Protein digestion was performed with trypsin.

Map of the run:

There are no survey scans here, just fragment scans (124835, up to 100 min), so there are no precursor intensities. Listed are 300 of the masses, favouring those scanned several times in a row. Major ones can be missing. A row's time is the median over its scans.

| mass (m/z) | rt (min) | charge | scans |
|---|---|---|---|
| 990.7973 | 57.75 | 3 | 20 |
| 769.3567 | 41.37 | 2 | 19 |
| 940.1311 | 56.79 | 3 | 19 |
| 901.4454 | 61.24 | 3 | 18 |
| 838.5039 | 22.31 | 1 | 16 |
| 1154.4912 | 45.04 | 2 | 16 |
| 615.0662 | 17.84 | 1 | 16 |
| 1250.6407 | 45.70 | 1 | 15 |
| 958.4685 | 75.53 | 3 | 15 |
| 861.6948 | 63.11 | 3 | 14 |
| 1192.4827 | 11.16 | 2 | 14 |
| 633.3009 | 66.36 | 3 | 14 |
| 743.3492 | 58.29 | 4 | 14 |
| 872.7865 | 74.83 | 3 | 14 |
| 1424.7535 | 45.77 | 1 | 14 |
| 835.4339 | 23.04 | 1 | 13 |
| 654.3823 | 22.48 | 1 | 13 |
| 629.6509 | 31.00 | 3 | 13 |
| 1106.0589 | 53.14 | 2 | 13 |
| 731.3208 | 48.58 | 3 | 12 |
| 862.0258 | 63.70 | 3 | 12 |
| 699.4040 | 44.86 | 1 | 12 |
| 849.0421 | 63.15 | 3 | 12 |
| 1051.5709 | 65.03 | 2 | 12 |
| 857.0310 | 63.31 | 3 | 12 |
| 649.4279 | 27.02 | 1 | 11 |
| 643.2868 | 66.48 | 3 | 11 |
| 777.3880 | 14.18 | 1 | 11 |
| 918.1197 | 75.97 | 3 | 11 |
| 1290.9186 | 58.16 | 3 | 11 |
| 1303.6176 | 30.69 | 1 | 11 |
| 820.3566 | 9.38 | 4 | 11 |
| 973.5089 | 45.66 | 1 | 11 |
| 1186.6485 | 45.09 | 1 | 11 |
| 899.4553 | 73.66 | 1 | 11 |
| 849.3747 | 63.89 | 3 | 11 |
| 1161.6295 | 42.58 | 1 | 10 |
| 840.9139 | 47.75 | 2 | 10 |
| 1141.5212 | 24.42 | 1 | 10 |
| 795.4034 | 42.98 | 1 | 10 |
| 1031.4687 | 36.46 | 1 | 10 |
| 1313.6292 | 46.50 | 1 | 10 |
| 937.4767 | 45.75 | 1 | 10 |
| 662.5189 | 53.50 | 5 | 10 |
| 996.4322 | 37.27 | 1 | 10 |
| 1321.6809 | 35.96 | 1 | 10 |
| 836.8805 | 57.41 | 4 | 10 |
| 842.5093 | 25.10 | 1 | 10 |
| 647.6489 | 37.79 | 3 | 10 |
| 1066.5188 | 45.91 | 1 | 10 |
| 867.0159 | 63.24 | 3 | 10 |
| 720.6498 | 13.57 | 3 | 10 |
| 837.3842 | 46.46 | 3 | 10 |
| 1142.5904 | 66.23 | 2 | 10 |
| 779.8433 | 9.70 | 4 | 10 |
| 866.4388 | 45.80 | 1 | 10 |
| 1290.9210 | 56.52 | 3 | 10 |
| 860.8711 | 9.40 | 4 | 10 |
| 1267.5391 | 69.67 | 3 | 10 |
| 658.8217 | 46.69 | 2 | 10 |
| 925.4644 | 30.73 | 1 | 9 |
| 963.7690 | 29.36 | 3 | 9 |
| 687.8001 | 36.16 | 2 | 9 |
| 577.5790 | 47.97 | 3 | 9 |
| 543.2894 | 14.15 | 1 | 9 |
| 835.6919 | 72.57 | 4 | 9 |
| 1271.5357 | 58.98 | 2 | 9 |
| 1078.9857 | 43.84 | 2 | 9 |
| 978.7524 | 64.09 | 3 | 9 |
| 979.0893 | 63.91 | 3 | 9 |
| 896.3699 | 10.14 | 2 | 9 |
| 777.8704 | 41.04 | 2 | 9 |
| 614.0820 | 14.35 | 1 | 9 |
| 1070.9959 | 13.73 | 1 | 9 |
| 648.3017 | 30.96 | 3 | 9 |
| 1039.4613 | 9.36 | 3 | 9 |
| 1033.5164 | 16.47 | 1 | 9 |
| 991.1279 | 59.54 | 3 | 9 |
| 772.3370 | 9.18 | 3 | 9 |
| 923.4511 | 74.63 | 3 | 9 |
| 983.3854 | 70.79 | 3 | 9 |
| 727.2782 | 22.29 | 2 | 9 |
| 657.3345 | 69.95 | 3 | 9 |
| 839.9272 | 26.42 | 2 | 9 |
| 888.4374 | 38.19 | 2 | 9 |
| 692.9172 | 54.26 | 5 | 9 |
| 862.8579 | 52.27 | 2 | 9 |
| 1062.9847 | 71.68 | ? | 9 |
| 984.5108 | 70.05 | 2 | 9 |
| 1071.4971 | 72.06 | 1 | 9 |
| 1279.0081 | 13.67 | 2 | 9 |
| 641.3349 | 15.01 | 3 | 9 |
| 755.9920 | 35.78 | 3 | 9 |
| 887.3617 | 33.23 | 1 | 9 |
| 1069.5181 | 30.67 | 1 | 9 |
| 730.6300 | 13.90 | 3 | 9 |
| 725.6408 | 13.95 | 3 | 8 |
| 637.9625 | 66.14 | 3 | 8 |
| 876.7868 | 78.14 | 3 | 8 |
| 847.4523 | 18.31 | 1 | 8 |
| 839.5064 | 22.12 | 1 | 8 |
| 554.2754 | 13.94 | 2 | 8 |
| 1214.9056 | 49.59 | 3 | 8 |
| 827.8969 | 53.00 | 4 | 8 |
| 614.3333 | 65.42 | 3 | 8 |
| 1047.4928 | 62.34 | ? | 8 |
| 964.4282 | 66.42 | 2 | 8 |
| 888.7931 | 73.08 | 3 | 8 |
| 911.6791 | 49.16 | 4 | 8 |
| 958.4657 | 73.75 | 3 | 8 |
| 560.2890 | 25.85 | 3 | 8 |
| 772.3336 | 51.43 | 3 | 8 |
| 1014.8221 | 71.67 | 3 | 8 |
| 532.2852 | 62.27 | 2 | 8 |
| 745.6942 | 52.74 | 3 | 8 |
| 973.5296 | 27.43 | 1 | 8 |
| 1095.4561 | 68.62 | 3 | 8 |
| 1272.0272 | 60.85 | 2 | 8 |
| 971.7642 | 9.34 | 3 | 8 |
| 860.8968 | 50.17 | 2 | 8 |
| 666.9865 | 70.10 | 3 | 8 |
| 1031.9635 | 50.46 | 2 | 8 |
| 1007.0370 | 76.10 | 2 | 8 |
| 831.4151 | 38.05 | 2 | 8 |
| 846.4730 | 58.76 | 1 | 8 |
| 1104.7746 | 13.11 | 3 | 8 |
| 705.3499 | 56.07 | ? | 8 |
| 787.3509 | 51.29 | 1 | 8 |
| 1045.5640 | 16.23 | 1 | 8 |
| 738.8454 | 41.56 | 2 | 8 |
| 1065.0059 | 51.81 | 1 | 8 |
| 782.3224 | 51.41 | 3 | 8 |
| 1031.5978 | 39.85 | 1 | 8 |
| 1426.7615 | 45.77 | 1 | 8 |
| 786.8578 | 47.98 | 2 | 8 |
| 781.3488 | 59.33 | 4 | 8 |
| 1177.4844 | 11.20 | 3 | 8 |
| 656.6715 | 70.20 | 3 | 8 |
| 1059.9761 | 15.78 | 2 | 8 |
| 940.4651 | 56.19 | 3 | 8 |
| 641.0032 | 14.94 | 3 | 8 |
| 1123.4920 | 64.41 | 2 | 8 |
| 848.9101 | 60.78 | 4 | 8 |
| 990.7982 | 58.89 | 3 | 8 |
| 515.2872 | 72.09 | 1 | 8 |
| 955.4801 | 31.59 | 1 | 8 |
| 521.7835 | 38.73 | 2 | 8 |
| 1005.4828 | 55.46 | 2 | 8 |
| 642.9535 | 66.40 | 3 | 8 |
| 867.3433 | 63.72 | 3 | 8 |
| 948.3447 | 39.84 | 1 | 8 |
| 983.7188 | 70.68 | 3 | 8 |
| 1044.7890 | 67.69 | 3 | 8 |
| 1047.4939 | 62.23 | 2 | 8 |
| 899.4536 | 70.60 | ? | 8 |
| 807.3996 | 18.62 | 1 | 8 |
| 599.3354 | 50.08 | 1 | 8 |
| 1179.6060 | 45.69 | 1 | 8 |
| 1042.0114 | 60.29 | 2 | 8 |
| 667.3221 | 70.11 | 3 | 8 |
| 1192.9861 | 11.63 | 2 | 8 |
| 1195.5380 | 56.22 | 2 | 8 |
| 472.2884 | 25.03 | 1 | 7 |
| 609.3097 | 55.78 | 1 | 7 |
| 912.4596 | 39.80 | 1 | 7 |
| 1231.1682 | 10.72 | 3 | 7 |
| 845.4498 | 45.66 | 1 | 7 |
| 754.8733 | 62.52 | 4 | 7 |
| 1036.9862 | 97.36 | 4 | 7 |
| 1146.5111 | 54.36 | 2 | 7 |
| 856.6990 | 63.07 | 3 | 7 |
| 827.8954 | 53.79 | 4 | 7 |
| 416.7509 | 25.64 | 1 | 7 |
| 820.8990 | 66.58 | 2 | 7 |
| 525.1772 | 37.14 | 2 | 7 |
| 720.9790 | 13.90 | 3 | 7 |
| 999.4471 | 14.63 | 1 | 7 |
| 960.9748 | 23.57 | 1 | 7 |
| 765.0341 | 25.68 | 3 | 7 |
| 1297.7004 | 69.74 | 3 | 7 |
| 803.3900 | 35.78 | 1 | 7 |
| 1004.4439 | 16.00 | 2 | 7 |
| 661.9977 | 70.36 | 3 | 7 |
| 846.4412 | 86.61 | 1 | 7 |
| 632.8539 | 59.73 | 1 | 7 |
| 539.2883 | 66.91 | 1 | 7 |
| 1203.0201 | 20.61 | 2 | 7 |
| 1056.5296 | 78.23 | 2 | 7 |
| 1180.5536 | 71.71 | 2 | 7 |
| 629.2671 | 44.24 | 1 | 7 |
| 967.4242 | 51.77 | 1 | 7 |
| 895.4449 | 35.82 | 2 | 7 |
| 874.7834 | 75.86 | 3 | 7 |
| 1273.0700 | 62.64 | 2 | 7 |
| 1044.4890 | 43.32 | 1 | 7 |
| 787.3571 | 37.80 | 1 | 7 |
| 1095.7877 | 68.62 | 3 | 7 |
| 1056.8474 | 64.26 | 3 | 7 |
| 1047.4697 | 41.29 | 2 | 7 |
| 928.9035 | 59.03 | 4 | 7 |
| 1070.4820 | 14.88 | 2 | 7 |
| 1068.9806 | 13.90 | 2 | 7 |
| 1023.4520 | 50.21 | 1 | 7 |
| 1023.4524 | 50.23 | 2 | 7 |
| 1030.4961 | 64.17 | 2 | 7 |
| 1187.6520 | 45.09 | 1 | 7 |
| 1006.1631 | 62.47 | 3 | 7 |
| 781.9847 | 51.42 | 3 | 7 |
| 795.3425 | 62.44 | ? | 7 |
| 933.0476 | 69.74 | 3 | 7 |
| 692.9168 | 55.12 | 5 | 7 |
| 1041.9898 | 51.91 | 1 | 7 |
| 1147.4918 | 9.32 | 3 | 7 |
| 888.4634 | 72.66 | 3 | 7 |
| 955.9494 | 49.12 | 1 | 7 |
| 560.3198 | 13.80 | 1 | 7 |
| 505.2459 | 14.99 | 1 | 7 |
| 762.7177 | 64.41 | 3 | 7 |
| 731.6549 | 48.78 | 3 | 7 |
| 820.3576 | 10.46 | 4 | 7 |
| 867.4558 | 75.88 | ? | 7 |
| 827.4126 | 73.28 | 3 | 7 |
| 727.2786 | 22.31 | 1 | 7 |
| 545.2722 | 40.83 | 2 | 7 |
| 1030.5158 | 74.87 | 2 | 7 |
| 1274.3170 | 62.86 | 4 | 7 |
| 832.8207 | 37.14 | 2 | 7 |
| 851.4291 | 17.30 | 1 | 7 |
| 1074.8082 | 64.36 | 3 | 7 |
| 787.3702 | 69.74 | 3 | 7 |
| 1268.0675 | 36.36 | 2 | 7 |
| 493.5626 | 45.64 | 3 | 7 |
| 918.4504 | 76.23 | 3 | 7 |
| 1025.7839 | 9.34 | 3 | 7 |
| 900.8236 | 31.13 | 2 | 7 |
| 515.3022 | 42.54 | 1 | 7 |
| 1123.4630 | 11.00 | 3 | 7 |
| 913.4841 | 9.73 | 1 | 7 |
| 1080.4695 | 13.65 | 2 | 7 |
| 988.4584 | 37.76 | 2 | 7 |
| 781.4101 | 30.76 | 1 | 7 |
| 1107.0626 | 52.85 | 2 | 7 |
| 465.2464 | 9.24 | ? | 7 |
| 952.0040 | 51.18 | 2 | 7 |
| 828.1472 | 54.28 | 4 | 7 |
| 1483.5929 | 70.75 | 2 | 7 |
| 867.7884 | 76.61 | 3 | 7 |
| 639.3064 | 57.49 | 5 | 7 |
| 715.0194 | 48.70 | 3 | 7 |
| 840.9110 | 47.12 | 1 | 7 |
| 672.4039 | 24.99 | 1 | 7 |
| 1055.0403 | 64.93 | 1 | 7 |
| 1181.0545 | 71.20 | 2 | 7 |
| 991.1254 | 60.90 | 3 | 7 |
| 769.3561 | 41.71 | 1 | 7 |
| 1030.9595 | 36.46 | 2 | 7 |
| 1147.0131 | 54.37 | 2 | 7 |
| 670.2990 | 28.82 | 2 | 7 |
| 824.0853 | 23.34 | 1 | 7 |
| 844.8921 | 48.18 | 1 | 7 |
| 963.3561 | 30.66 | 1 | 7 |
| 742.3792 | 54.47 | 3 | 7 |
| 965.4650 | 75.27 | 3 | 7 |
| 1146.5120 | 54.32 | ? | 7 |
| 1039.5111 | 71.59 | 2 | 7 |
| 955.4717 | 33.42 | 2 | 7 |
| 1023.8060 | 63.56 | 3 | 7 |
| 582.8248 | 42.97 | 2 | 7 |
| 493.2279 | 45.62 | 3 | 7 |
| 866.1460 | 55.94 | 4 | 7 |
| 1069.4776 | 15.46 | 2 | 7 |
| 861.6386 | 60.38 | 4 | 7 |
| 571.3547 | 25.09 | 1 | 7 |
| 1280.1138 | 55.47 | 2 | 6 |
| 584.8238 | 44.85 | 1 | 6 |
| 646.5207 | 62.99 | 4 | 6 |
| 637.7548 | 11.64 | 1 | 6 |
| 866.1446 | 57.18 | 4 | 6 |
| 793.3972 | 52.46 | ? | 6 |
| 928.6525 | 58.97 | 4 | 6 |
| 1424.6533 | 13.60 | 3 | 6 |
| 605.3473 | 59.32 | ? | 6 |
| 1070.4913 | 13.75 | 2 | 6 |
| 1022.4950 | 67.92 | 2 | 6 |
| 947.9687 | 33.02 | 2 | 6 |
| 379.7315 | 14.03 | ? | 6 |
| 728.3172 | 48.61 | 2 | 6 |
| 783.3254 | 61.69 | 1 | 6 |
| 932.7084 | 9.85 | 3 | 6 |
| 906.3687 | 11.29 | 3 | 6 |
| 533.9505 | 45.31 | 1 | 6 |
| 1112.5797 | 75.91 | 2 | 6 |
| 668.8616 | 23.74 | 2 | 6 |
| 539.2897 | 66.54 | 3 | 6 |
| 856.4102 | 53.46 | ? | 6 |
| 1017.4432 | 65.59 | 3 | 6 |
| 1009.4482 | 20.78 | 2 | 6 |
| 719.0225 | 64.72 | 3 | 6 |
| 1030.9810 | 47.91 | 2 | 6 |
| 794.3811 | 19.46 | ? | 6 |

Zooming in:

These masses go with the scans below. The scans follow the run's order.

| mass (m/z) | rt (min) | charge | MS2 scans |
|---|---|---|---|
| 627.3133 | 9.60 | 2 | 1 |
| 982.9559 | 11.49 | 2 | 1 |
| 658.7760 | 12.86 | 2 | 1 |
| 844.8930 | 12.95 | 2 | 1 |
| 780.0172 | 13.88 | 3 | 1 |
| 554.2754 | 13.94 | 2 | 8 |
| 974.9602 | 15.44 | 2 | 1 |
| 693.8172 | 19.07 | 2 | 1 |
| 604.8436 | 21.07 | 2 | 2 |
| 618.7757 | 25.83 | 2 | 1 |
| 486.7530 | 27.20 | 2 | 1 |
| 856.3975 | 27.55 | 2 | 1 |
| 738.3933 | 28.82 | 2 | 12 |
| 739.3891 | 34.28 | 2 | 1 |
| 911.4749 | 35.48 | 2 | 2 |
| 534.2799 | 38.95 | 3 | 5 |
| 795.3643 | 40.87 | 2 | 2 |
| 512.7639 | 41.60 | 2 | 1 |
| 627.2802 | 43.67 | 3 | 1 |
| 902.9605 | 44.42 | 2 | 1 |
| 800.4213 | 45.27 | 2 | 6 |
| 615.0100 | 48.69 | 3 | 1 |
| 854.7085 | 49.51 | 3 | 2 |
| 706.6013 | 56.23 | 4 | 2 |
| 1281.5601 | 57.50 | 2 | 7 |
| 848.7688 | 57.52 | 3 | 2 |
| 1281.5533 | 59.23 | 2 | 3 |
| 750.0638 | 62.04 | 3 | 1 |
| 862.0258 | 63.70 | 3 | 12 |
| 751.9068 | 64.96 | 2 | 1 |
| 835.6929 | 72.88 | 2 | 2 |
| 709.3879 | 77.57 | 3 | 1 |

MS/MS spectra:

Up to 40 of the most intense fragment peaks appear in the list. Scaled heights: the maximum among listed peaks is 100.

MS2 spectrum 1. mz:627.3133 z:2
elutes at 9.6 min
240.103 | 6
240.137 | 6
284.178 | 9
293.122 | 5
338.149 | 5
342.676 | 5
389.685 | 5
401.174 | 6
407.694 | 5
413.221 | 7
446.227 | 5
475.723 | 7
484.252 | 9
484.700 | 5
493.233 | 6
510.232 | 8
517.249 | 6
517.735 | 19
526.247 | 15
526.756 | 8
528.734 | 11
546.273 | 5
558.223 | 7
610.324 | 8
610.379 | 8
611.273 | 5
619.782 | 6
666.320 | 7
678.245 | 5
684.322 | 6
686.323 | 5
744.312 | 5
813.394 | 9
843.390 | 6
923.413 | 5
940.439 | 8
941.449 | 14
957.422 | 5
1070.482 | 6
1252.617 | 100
What it could be:
  ALEQQAEAEHK (confidence 0.90)
Fragment matches: y6 2+ = 342.676, y3 = 413.221, y4 = 484.252, y9-H2O 2+ = 526.247, y6-H2O = 666.320, y6 = 684.322, y8-NH3 = 923.413, y8 = 940.439

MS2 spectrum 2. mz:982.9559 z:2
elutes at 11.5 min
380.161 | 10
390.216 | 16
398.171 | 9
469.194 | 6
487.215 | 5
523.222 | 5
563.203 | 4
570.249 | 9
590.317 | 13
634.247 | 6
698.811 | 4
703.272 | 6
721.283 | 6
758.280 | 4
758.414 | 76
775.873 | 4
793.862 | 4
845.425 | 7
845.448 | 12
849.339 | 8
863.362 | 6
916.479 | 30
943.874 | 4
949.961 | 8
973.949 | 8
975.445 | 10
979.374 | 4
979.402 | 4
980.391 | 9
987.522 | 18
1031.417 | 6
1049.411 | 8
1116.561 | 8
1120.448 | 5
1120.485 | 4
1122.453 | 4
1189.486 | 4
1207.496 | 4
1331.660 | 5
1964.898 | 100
What it could be:
  EQSAAM[Oxidation]SQEAASPATVQSR (confidence 0.99)
Fragment matches: y3 = 390.216, b4-H2O = 398.171, b5 = 487.215, b6-CH4SO = 570.249, y5 = 590.317, b6 = 634.247, b7-H2O = 703.272, b7 = 721.283, y7 = 758.414, y8 = 845.448, b8 = 849.339, y9 = 916.479, precursor-H2O 2+ = 973.949, y10 = 987.522, b10-H2O = 1031.417, b10 = 1049.411, y11 = 1116.561, b11 = 1120.448, b12-H2O = 1189.486, b12 = 1207.496, y13 = 1331.660, precursor = 1964.898

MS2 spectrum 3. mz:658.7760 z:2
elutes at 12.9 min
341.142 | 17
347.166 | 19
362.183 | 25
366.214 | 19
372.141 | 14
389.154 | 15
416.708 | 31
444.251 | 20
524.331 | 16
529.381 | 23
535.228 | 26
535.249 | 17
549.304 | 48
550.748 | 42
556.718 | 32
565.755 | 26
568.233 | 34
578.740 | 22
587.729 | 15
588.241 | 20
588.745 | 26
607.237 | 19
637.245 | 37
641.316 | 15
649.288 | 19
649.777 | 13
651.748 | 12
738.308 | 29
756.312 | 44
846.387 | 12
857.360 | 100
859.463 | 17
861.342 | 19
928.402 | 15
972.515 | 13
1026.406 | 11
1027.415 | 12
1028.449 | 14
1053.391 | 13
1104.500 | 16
What it could be:
  AAMDATTSDYDR (confidence 0.99)
Fragment matches: b4 = 389.154, y4 = 568.233, y10-H2O 2+ = 578.740, y10 2+ = 587.729, y5-H2O = 637.245, precursor-H2O 2+ = 649.777, y6-H2O = 738.308, y6 = 756.312, y7 = 857.360, y8 = 928.402, y9-NH3 = 1026.406, b10 = 1027.415

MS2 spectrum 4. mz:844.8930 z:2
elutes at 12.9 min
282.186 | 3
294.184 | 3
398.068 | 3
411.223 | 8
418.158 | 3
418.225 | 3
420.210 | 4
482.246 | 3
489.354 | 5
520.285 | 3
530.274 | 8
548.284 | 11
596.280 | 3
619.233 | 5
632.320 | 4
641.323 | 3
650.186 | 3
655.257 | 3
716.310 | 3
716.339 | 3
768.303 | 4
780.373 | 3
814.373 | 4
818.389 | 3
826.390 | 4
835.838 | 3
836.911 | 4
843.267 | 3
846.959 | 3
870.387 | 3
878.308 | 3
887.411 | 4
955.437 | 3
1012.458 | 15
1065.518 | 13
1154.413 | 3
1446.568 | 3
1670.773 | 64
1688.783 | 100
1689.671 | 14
What it could be:
  EPIAHEGEYTGSGDVK (confidence 0.90)
Fragment matches: b4 = 411.223, y4 = 418.225, a5 = 520.285, b5-H2O = 530.274, b5 = 548.284, b7-H2O = 716.339, y15 2+ = 780.373, y8 = 826.390, y9 = 955.437, y10 = 1012.458, precursor = 1688.783

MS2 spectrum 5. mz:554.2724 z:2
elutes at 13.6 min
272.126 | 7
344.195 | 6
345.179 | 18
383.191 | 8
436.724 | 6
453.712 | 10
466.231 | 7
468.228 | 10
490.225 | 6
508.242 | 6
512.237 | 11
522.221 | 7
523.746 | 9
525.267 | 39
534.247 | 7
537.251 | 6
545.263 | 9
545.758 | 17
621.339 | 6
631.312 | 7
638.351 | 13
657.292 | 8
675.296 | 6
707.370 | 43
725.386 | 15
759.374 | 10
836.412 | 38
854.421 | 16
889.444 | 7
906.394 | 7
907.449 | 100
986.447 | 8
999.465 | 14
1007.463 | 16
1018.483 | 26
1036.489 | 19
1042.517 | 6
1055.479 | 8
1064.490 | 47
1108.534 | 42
What it could be:
  AEAES[Dehydrated]LYQSK (confidence 0.65)
  AEAE[Dehydrated]SLYQSK (confidence 0.25)
Too few site-determining ions to place the modification firmly.
Fragment matches under the best match: b3 = 272.126, y3-H2O = 344.195, y3-NH3 = 345.179, int(AES[Dehydrated]L) = 383.191, y4-NH3 = 508.242, y4 = 525.267, precursor-H2O 2+ = 545.263, precursor-NH3 2+ = 545.758, y5 = 638.351, y6 = 707.370, y7 = 836.412, y8-H2O = 889.444, y8 = 907.449, y9-H2O = 1018.483, y9 = 1036.489

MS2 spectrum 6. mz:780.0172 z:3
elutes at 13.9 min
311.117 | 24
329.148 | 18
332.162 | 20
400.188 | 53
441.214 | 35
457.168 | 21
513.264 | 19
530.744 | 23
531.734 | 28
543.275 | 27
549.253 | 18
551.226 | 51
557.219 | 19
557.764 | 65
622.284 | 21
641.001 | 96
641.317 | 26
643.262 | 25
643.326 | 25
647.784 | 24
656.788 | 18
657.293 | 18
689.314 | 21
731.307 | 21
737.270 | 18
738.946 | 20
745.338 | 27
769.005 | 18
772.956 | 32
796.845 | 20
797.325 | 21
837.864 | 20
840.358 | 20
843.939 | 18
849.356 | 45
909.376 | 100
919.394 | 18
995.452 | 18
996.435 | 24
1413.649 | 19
What it could be:
  VDNALQSGNSQESVTEQDSKDS (confidence 0.90)
Fragment matches: b3 = 329.148, b4 = 400.188, b5 = 513.264, y5 = 551.226, b6 = 641.317, y15-H2O 2+ = 796.845, y15-NH3 2+ = 797.325, y16-H2O 2+ = 840.358, y16 2+ = 849.356, y8 = 909.376, y19-H2O 2+ = 996.435

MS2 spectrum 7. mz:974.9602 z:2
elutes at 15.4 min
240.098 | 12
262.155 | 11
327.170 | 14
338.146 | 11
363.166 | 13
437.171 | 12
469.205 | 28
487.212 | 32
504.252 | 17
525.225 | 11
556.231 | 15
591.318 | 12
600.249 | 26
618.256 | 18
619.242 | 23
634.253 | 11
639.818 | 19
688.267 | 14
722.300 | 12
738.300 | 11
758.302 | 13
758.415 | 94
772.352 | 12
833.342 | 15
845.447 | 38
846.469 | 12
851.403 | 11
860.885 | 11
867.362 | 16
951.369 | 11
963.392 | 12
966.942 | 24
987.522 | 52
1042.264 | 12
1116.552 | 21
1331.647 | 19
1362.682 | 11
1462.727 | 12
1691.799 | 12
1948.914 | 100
Against scan 2, the neutral mass is about 15.99 Da lighter. Shared peaks include that scan's b5, y7, y8, y10, y11 and y13. Moved by the same mass: that scan's b6 to 618.256, b8 to 833.342.
What it could be:
  EQSAAMSQEAASPATVQSR (confidence 0.90)
Fragment matches: b2-H2O = 240.098, y2 = 262.155, b5-H2O = 469.205, b5 = 487.212, b6-H2O = 600.249, b6 = 618.256, b7-NH3 = 688.267, y7 = 758.415, b8 = 833.342, y8 = 845.447, y10 = 987.522, y11 = 1116.552, y13 = 1331.647, y17 = 1691.799

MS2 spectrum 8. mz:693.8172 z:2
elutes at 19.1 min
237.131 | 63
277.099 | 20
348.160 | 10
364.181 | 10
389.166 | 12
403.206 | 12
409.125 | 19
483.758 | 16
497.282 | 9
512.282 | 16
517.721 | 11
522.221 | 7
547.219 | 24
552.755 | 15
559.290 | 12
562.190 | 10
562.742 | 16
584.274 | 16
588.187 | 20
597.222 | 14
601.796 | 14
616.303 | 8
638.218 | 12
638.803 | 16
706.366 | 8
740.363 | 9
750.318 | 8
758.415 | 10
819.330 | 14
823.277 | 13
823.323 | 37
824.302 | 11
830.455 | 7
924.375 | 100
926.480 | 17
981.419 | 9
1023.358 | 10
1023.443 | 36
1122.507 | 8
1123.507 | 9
What it could be:
  TYVVTGN[Deamidated]MGSNDK (confidence 0.50)
  TYVVTGNMGSN[Deamidated]DK (confidence 0.30)
Too few site-determining ions to place the modification firmly.
Fragment matches under the best match: b3 = 364.181, y11-H2O 2+ = 552.755, y8 = 823.323, y9 = 924.375, y10 = 1023.443, y11 = 1122.507, y11 M+1 = 1123.507

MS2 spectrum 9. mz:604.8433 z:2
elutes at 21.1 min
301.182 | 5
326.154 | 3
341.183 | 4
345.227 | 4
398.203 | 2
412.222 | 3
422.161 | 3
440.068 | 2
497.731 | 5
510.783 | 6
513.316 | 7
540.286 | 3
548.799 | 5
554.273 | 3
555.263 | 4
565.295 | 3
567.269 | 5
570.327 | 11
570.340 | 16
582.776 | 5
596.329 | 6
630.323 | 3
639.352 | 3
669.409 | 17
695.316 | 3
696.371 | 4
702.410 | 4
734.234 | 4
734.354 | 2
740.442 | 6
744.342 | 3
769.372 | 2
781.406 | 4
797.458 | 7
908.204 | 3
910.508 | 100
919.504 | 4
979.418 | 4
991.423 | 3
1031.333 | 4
What it could be:
  GVP[Oxidation]GAAAVGPAAVR (confidence 0.35)
Fragment matches: int(VP[Oxidation]GA) = 341.183, y3 = 345.227, b5 = 398.203, y5 = 513.316, b7 = 540.286, y6 = 570.340, precursor-NH3 2+ = 596.329, b8 = 639.352, y7 = 669.409, b9 = 696.371, y8 = 740.442

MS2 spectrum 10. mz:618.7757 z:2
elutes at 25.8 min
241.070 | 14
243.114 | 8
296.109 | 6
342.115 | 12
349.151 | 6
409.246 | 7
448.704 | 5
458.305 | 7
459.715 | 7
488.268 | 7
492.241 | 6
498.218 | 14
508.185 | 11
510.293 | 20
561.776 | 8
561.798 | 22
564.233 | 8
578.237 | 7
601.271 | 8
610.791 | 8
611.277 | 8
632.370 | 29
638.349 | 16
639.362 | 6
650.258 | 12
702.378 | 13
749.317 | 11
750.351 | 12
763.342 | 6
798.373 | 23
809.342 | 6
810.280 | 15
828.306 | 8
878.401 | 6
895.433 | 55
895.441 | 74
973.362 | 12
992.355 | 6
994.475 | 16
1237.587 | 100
What it could be:
  C[Pyro-carbamidomethyl]PTPC[Carbamidomethyl]QTYVK (confidence 0.75)
Fragment matches: b3 = 342.115, y3 = 409.246, y4 = 510.293, y5 = 638.349, int(PC[Carbamidomethyl]QTY) = 650.258, y6 = 798.373, b7-H2O = 810.280, b7 = 828.306, y7-NH3 = 878.401, y7 = 895.433, b8-H2O = 973.362

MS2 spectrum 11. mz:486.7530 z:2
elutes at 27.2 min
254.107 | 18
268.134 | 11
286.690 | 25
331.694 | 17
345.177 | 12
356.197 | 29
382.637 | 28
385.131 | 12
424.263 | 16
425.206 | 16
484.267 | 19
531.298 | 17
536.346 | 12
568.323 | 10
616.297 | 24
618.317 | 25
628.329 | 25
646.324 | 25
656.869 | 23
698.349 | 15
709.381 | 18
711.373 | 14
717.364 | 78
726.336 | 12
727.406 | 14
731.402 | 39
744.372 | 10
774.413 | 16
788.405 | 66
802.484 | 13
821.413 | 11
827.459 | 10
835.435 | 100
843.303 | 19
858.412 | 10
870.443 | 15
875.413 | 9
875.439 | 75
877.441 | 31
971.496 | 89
What it could be: unidentified

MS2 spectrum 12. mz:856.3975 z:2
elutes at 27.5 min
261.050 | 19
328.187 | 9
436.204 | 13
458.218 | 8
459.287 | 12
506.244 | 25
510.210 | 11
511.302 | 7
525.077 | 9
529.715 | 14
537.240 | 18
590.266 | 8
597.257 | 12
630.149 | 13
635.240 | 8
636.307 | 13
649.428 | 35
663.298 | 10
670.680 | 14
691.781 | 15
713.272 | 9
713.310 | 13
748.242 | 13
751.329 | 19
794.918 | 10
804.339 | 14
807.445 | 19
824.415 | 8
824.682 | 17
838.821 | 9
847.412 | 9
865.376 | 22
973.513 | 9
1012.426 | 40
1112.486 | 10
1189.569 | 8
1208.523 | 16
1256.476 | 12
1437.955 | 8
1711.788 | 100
What it could be:
  LVVEC[Carbamidomethyl]VM[Oxidation]NN[Deamidated]VTC[Carbamidomethyl]TR (confidence 0.85)
Fragment matches: y3 = 436.204, y4 = 537.240, y5 = 636.307, y11-H2O 2+ = 691.781, y6 = 751.329, b7 = 847.412, y7 = 865.376, y8 = 1012.426

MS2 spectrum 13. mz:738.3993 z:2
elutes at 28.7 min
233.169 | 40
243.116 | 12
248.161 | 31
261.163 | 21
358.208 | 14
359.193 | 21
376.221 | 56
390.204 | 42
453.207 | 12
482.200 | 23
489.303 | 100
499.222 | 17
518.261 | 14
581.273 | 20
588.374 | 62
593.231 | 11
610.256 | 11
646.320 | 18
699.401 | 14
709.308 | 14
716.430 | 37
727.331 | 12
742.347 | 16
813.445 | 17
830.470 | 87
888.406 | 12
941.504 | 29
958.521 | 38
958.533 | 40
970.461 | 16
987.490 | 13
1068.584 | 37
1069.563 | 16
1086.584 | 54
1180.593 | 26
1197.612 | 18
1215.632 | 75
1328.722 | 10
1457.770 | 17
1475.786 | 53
What it could be:
  FLEQQNQVLQTK (confidence 0.99)
Fragment matches: a2 = 233.169, y2 = 248.161, b2 = 261.163, y3-H2O = 358.208, y3-NH3 = 359.193, y3 = 376.221, b3 = 390.204, y4 = 489.303, b4 = 518.261, y5 = 588.374, b5 = 646.320, y6-NH3 = 699.401, y6 = 716.430, b6-H2O = 742.347, y7-NH3 = 813.445, y7 = 830.470, y8-NH3 = 941.504, y8 = 958.533, b8-NH3 = 970.461, b8 = 987.490, y9-H2O = 1068.584, y9-NH3 = 1069.563, y9 = 1086.584, y10-H2O = 1197.612, y10 = 1215.632, y11 = 1328.722, precursor = 1475.786

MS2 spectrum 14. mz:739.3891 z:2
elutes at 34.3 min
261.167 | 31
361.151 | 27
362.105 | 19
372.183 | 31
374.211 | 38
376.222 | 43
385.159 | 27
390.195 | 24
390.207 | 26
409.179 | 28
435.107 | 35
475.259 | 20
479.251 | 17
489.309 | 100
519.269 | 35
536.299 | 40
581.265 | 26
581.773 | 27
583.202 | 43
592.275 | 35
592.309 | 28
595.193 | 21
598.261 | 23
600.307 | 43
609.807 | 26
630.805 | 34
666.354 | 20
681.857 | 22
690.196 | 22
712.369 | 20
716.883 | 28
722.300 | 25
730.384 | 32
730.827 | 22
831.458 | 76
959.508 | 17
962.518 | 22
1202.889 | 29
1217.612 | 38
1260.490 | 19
Compared with scan 13, the neutral mass is about 1.98 Da heavier. Shared peaks include scan 13's b2, b3, y3 and y4. Shifted by that mass: that scan's y10 to 1217.612.
What it could be:
  FLEQ[Deamidated]QN[Deamidated]QVLQTK (confidence 0.55)
  FLEQ[Deamidated]QNQ[Deamidated]VLQTK (confidence 0.20)
  FLEQQN[Deamidated]QVLQTK at M+1 (confidence 0.15)
  FLEQQ[Deamidated]N[Deamidated]QVLQTK (confidence 0.05)
Fragment matches under the best match: b2 = 261.167, y3 = 376.222, b3 = 390.207, y4 = 489.309, y10-H2O 2+ = 600.307, precursor-H2O 2+ = 730.384, y7 = 831.458, y8 = 959.508, y10 = 1217.612

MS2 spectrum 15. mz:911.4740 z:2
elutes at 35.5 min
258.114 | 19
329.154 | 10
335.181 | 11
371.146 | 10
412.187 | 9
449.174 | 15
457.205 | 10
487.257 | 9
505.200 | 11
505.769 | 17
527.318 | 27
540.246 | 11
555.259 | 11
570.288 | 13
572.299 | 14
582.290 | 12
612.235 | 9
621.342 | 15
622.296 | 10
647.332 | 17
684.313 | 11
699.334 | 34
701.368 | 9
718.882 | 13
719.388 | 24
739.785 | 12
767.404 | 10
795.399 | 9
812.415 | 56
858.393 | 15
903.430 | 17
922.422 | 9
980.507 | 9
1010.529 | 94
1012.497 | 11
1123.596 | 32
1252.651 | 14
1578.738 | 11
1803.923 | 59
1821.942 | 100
What it could be:
  QEAQLELPEQQVGQPK (confidence 0.90)
Fragment matches: b4 = 457.205, y9 2+ = 505.769, b5 = 570.288, int(PEQQV) = 582.290, b6 = 699.334, y7-NH3 = 767.404, b7-NH3 = 795.399, b7 = 812.415, y9 = 1010.529, y11 = 1252.651, precursor = 1821.942

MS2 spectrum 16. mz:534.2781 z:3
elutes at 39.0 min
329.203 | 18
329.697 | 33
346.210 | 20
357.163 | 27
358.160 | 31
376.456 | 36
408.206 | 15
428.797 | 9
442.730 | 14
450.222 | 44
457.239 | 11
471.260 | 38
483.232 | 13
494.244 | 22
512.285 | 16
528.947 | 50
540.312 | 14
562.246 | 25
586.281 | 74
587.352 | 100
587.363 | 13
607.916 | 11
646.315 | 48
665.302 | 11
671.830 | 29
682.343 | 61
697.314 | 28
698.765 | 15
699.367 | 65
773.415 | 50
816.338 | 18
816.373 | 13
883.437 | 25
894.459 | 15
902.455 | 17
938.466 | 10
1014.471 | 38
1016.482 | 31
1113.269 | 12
What it could be:
  NKLN[Deamidated]DLEDALQQAK (confidence 0.70)
  N[Deamidated]KLNDLEDALQQAK (confidence 0.30)
Too few site-determining ions to place the modification firmly.
Fragment matches under the best match: y6 2+ = 329.697, y3 = 346.210, int(DLE) = 358.160, y8-H2O 2+ = 442.730, y4-NH3 = 457.239, b4 = 471.260, b5 = 586.281, y5 = 587.352, b6-NH3 = 682.343, b6 = 699.367, y7 = 773.415, y8 = 902.455, b9 = 1014.471

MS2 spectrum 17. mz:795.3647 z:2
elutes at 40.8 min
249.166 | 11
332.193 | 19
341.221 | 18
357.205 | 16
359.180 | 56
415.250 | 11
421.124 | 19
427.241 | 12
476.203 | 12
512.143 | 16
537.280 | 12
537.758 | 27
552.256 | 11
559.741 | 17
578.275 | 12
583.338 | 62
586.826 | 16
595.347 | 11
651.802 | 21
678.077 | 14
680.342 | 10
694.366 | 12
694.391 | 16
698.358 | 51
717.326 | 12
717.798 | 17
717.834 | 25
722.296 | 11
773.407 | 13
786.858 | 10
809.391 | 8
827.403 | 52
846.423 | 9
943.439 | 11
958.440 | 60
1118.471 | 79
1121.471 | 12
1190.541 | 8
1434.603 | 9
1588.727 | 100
What it could be:
  GVMALC[Carbamidomethyl]MEDGTLHR (confidence 0.99)
Fragment matches: b4 = 359.180, int(C[Carbamidomethyl]ME) = 421.124, int(MALC[Carbamidomethyl]) = 476.203, y9 2+ = 559.741, y5 = 583.338, y11 2+ = 651.802, y6-H2O = 680.342, y6 = 698.358, y12 2+ = 717.326, precursor-NH3 2+ = 786.858, y7-H2O = 809.391, y7 = 827.403, y8 = 958.440, y9 = 1118.471

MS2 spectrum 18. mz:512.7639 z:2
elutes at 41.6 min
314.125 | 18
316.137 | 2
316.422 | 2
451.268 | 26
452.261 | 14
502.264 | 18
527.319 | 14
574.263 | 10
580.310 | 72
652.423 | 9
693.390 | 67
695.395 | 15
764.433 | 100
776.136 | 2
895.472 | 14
What it could be:
  EMALEYIR (confidence 0.99)
Fragment matches: y3 = 451.268, y4 = 580.310, y5 = 693.390, y6 = 764.433, y7 = 895.472

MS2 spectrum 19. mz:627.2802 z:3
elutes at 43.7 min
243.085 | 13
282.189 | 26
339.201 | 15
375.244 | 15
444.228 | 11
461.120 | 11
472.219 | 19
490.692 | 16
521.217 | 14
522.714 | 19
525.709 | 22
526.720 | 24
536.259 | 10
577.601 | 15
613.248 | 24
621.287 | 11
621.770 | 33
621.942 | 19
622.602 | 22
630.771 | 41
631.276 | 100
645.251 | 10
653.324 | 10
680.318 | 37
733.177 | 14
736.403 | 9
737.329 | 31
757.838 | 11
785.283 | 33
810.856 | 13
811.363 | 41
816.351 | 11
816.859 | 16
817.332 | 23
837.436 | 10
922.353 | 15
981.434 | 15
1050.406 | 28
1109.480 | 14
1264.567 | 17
What it could be:
  MQFNVPIAGHGDC[Carbamidomethyl]YDR (confidence 0.99)
Fragment matches: int(PIAG) = 339.201, b4 = 521.217, y9 2+ = 525.709, y4 = 613.248, precursor-H2O 3+ = 621.287, y11-H2O 2+ = 621.770, y11 2+ = 630.771, y12 2+ = 680.318, y13 2+ = 737.329, y6 = 785.283, y14 2+ = 810.856, y7 = 922.353, y9 = 1050.406

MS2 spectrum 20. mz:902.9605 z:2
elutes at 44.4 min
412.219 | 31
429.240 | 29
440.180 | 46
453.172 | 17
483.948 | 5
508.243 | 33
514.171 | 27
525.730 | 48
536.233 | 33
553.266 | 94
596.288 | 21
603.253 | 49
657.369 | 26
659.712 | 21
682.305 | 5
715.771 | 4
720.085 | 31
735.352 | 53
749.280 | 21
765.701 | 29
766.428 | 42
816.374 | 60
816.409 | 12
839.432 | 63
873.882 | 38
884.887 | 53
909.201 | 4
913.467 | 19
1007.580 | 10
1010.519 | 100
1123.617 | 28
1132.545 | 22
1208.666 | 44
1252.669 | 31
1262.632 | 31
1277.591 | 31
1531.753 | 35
Relative to scan 15, this peptide measures about 17.03 Da lighter. Shared peaks include that scan's y9 and y11. Moved by the same mass: scan 15's b4 to 440.180, b5 to 553.266, b6 to 682.305.
What it could be:
  [Gln->pyro-Glu]-QEAQLELPEQQVGQPK (confidence 0.90)
Fragment matches: y4-NH3 = 412.219, y4 = 429.240, b4 = 440.180, b5-NH3 = 536.233, b5 = 553.266, b6 = 682.305, y8 = 913.467, y9 = 1010.519, y10 = 1123.617, y11 = 1252.669, b11 = 1277.591

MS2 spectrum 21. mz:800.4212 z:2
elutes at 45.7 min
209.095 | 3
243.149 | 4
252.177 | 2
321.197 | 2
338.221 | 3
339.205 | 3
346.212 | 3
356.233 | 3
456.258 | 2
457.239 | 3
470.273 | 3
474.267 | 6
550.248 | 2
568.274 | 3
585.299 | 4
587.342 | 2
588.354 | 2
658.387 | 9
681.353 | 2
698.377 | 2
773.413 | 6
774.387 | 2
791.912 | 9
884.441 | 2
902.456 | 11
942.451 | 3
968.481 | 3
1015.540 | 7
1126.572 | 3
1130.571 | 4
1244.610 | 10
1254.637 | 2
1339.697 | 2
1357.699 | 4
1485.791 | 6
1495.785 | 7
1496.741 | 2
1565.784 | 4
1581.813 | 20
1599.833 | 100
What it could be:
  NKLNDLEDALQQAK (confidence 0.99)
Fragment matches: b2 = 243.149, b3-H2O = 338.221, b3-NH3 = 339.205, y3 = 346.212, b3 = 356.233, y4-H2O = 456.258, y4-NH3 = 457.239, b4 = 470.273, y4 = 474.267, b5-NH3 = 568.274, b5 = 585.299, y6 = 658.387, b6-NH3 = 681.353, b6 = 698.377, y7 = 773.413, precursor-NH3 2+ = 791.912, y8-H2O = 884.441, y8 = 902.456, b8 = 942.451, y9 = 1015.540, b10 = 1126.572, y10 = 1130.571, y11 = 1244.610, b11 = 1254.637, y12-H2O = 1339.697, y12 = 1357.699, y13 = 1485.791, precursor = 1599.833

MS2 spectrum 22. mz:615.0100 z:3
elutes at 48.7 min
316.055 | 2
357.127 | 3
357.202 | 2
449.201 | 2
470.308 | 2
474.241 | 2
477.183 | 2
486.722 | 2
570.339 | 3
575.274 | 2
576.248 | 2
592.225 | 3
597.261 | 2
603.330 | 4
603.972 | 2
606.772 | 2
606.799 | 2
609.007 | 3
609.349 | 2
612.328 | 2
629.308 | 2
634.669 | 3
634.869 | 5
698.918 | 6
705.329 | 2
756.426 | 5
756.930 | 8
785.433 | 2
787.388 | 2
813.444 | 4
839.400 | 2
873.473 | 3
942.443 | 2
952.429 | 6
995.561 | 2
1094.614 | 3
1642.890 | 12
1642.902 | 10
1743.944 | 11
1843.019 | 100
What it could be:
  VTMDKEGLLLLSRPDR (confidence 0.90)
Fragment matches: int(LLSR) = 470.308, y10 2+ = 570.339, precursor-H2O 3+ = 609.007, y5-H2O = 612.328, y11 2+ = 634.869, y12 2+ = 698.918, y13 2+ = 756.426, y13 2+ M+1 = 756.930, y14-NH3 2+ = 813.444, y14 = 1642.890, y15 = 1743.944, precursor = 1843.019

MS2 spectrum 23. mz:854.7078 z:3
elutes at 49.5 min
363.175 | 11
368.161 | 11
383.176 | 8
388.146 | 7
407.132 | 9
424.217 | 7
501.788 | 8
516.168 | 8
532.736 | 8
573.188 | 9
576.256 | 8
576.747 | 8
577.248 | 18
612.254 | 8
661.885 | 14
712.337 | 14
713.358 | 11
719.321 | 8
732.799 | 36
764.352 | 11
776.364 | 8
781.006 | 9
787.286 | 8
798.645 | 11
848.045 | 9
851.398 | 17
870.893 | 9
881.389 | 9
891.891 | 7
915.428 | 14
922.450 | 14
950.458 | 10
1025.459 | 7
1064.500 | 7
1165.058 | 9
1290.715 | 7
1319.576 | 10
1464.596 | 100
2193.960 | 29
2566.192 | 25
What it could be: no peptide assigned

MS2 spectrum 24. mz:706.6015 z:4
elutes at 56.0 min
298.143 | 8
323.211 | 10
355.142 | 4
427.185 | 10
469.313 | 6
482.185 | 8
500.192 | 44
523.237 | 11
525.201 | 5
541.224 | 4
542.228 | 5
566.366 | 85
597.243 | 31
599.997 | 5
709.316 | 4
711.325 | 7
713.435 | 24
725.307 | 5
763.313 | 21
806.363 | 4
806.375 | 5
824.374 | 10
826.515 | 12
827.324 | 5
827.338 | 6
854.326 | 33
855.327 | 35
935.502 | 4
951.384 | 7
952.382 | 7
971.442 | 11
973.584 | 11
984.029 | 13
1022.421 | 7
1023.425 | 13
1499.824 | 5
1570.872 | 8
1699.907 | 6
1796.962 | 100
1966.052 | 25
What it could be:
  TMYELAC[Carbamidomethyl]DVVAAN[Deamidated]KM[Oxidation]EAGIKLLHTK (confidence 0.35)
  TMYELAC[Carbamidomethyl]DVVAAN[Deamidated]KMEAGIKLLH[Oxidation]TK (confidence 0.05)
Too few site-determining ions to place the modification firmly.
Fragment matches under the best match: b4 = 525.201, b6 = 709.316, y13 = 1499.824, y14 = 1570.872

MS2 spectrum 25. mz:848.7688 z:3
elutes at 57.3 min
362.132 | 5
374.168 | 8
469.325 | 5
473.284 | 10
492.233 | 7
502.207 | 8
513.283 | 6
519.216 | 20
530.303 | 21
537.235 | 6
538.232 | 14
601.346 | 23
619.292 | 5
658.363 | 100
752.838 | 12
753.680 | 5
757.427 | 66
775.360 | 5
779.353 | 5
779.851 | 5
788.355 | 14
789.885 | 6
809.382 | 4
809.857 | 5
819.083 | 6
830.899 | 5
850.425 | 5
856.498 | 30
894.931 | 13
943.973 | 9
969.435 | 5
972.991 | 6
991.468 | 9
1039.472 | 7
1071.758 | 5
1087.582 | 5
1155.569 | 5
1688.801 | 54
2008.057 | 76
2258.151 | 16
What it could be:
  ASQSYPVIDHQYDAIVVGAGGAGLR (confidence 0.90)
Fragment matches: b4 = 374.168, y5 = 473.284, y6-NH3 = 513.283, b5-H2O = 519.216, y6 = 530.303, b5 = 537.235, y7 = 601.346, y8 = 658.363, b13 2+ = 752.838, y9 = 757.427, b14-H2O 2+ = 779.353, b14-NH3 2+ = 779.851, b14 2+ = 788.355, y10 = 856.498, b17 2+ = 943.973, b15 = 1688.801, y20 = 2008.057, y22 = 2258.151

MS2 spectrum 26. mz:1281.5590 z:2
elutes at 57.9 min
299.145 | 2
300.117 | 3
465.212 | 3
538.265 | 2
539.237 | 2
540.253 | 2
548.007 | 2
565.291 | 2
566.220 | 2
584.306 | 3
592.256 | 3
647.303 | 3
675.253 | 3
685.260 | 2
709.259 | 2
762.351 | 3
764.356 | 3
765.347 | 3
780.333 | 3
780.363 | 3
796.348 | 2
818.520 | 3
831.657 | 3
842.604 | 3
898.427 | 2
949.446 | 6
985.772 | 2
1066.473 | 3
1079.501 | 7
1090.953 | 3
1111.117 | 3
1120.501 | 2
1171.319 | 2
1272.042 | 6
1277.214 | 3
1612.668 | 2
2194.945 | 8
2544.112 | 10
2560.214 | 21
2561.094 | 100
What it could be:
  GFYPSDISVEWESN[Deamidated]GQPENNYK at M+1 (confidence 0.50)
  GFYPSDISVEWESN[Deamidated]GQ[Deamidated]PENNYK (confidence 0.05)
Fragment matches under the best match: b4 = 465.212, y4 = 538.265, b7-H2O = 762.351, y6 = 764.356, b7 = 780.363, y8 = 949.446, precursor-H2O 2+ = 1272.042, b14 = 1612.668

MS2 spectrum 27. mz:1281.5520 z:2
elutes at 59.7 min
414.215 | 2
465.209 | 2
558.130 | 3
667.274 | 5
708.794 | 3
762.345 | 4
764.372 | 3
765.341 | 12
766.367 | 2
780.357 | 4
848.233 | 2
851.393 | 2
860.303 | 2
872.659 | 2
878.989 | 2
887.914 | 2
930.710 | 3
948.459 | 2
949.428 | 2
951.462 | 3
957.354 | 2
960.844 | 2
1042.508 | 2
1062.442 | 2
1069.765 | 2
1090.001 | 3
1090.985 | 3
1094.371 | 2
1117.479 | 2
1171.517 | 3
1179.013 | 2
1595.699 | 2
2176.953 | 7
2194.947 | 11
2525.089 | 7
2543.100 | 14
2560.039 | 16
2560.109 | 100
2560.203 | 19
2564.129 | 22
What it could be:
  GFYPSDISVEWESN[Deamidated]GQPEN[Deamidated]NYK (confidence 0.25)
  GFYPSDISVEWESN[Deamidated]GQPENN[Deamidated]YK (confidence 0.25)
Too few site-determining ions to place the modification firmly.
Fragment matches under the best match: b4 = 465.209, b6 = 667.274, b7-H2O = 762.345, y6 = 765.341, b7 = 780.357, y19-H2O = 2176.953, y19 = 2194.947

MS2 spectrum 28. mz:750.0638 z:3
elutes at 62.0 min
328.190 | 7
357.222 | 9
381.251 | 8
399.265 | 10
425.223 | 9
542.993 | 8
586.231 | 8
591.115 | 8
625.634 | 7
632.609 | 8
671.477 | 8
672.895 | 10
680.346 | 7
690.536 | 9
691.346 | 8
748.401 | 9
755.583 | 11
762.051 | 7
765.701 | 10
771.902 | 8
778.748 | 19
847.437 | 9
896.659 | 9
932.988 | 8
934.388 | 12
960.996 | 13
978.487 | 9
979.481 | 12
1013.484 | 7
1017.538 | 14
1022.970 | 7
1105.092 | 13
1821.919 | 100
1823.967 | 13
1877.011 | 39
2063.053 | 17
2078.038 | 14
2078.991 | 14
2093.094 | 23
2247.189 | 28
What it could be:
  VDLVGAVSSVSESDKVEPGVFK (confidence 0.60)
Fragment matches: b3 = 328.190, y16 2+ = 847.437, y19 2+ = 960.996, y20 2+ = 1017.538, y18 = 1821.919

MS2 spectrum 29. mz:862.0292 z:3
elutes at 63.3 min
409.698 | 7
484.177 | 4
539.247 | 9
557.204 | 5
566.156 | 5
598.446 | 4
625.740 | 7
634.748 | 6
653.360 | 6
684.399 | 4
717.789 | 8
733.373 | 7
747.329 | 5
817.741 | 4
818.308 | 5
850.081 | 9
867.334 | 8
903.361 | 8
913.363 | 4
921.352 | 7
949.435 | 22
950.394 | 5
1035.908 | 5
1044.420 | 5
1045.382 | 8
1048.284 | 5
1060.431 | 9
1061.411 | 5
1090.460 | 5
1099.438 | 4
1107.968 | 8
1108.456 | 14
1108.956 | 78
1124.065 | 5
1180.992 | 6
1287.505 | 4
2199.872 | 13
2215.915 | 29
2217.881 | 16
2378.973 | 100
What it could be:
  GFYPSDISVEWESNGQPENNYK + an aluminium ion in place of three protons (+23.958 Da) (site open) (confidence 0.40)
Fragment matches: y6-NH3 = 747.329, y8 = 949.435, y16-H2O 2+ = 950.394, y18 2+ = 1060.431, y19 2+ = 1108.956, b11-H2O = 1287.505, y19-NH3 = 2199.872

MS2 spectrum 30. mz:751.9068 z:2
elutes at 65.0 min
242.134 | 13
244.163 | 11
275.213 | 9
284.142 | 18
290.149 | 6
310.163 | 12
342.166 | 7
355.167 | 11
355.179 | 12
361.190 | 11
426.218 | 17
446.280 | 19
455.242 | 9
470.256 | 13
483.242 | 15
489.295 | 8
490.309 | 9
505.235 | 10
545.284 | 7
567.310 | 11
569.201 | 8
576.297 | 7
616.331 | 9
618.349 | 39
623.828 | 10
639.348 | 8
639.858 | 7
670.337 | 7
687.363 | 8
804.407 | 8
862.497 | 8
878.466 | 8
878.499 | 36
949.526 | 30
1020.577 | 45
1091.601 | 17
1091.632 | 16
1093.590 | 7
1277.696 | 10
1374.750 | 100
What it could be:
  GAPWAAAFLEDVKK (confidence 0.99)
Fragment matches: y2 = 275.213, int(PW) = 284.142, int(AAF) = 290.149, int(APW) = 355.179, int(AAAF) = 361.190, int(APWA) = 426.218, a5 = 455.242, b5 = 483.242, y4 = 489.295, int(FLED) = 505.235, y5 = 618.349, y11 2+ = 639.348, b13-NH3 2+ = 670.337, y7 = 878.499, y8 = 949.526, y9 = 1020.577, y10 = 1091.601, y11 = 1277.696, y12 = 1374.750

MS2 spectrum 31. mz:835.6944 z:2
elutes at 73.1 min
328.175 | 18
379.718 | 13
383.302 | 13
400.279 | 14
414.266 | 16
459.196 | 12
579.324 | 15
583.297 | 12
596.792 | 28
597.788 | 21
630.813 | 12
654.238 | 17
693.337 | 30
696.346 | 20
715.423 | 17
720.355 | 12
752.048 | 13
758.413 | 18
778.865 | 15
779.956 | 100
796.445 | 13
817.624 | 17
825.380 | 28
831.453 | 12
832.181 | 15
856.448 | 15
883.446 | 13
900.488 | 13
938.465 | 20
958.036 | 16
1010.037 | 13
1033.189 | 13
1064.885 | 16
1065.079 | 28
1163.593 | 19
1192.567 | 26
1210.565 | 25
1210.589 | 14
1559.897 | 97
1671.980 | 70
What it could be: unassigned

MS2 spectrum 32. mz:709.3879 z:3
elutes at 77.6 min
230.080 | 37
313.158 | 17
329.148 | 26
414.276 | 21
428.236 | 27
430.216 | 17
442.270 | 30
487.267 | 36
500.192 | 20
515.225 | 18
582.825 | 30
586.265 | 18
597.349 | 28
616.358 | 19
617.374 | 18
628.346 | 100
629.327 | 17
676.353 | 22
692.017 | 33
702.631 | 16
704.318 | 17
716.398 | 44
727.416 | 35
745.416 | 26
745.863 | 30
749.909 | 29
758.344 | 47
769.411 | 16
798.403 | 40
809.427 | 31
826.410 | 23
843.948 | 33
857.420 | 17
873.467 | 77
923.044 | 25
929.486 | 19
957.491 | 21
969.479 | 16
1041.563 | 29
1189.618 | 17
What it could be:
  VVTAAWVNDLLAQELDQLK (confidence 0.90)
Fragment matches: int(VND) = 329.148, y7-H2O 2+ = 428.236, b5 = 442.270, int(WVND) = 515.225, b6 = 628.346, b7 = 727.416, y6 = 745.416, y13 2+ = 749.909, y7 = 873.467

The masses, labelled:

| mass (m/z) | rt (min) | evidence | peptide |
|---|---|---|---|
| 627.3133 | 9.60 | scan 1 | ALEQQAEAEHK |
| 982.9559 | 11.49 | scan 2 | EQSAAM[Oxidation]SQEAASPATVQSR |
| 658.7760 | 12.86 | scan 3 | AAMDATTSDYDR |
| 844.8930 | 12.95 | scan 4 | EPIAHEGEYTGSGDVK |
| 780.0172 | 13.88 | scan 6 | VDNALQSGNSQESVTEQDSKDS |
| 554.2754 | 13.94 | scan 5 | AEAES[Dehydrated]LYQSK (site uncertain) |
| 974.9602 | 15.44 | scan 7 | EQSAAMSQEAASPATVQSR |
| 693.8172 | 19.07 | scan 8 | TYVVTGN[Deamidated]MGSNDK (only a guess) |
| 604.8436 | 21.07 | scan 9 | GVP[Oxidation]GAAAVGPAAVR (only a guess) |
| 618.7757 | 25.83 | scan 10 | C[Pyro-carbamidomethyl]PTPC[Carbamidomethyl]QTYVK (uncertain) |
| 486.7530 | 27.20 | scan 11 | unknown |
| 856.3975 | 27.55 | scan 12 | LVVEC[Carbamidomethyl]VM[Oxidation]NN[Deamidated]VTC[Carbamidomethyl]TR |
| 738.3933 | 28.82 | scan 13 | FLEQQNQVLQTK |
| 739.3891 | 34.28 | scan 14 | FLEQ[Deamidated]QN[Deamidated]QVLQTK (modification uncertain) |
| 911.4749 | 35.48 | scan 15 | QEAQLELPEQQVGQPK |
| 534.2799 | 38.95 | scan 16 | NKLN[Deamidated]DLEDALQQAK (site uncertain) |
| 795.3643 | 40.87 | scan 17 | GVMALC[Carbamidomethyl]MEDGTLHR |
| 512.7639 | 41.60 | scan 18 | EMALEYIR |
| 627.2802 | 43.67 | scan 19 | MQFNVPIAGHGDC[Carbamidomethyl]YDR |
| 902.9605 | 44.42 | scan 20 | [Gln->pyro-Glu]-QEAQLELPEQQVGQPK |
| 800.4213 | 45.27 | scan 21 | NKLNDLEDALQQAK |
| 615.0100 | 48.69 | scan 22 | VTMDKEGLLLLSRPDR |
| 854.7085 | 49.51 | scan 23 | unknown |
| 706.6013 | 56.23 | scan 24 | TMYELAC[Carbamidomethyl]DVVAAN[Deamidated]KM[Oxidation]EAGIKLLHTK (only a guess) |
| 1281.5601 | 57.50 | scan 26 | GFYPSDISVEWESN[Deamidated]GQPENNYK at M+1 (only a guess) |
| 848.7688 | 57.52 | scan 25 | ASQSYPVIDHQYDAIVVGAGGAGLR |
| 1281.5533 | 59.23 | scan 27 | GFYPSDISVEWESN[Deamidated]GQPEN[Deamidated]NYK (only a guess) |
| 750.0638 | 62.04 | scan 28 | VDLVGAVSSVSESDKVEPGVFK (uncertain) |
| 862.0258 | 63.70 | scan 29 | GFYPSDISVEWESNGQPENNYK + an aluminium ion in place of three protons (+23.958 Da) (site open) (only a guess) |
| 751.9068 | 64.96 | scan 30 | GAPWAAAFLEDVKK |
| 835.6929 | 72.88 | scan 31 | unknown |
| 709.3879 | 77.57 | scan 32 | VVTAAWVNDLLAQELDQLK |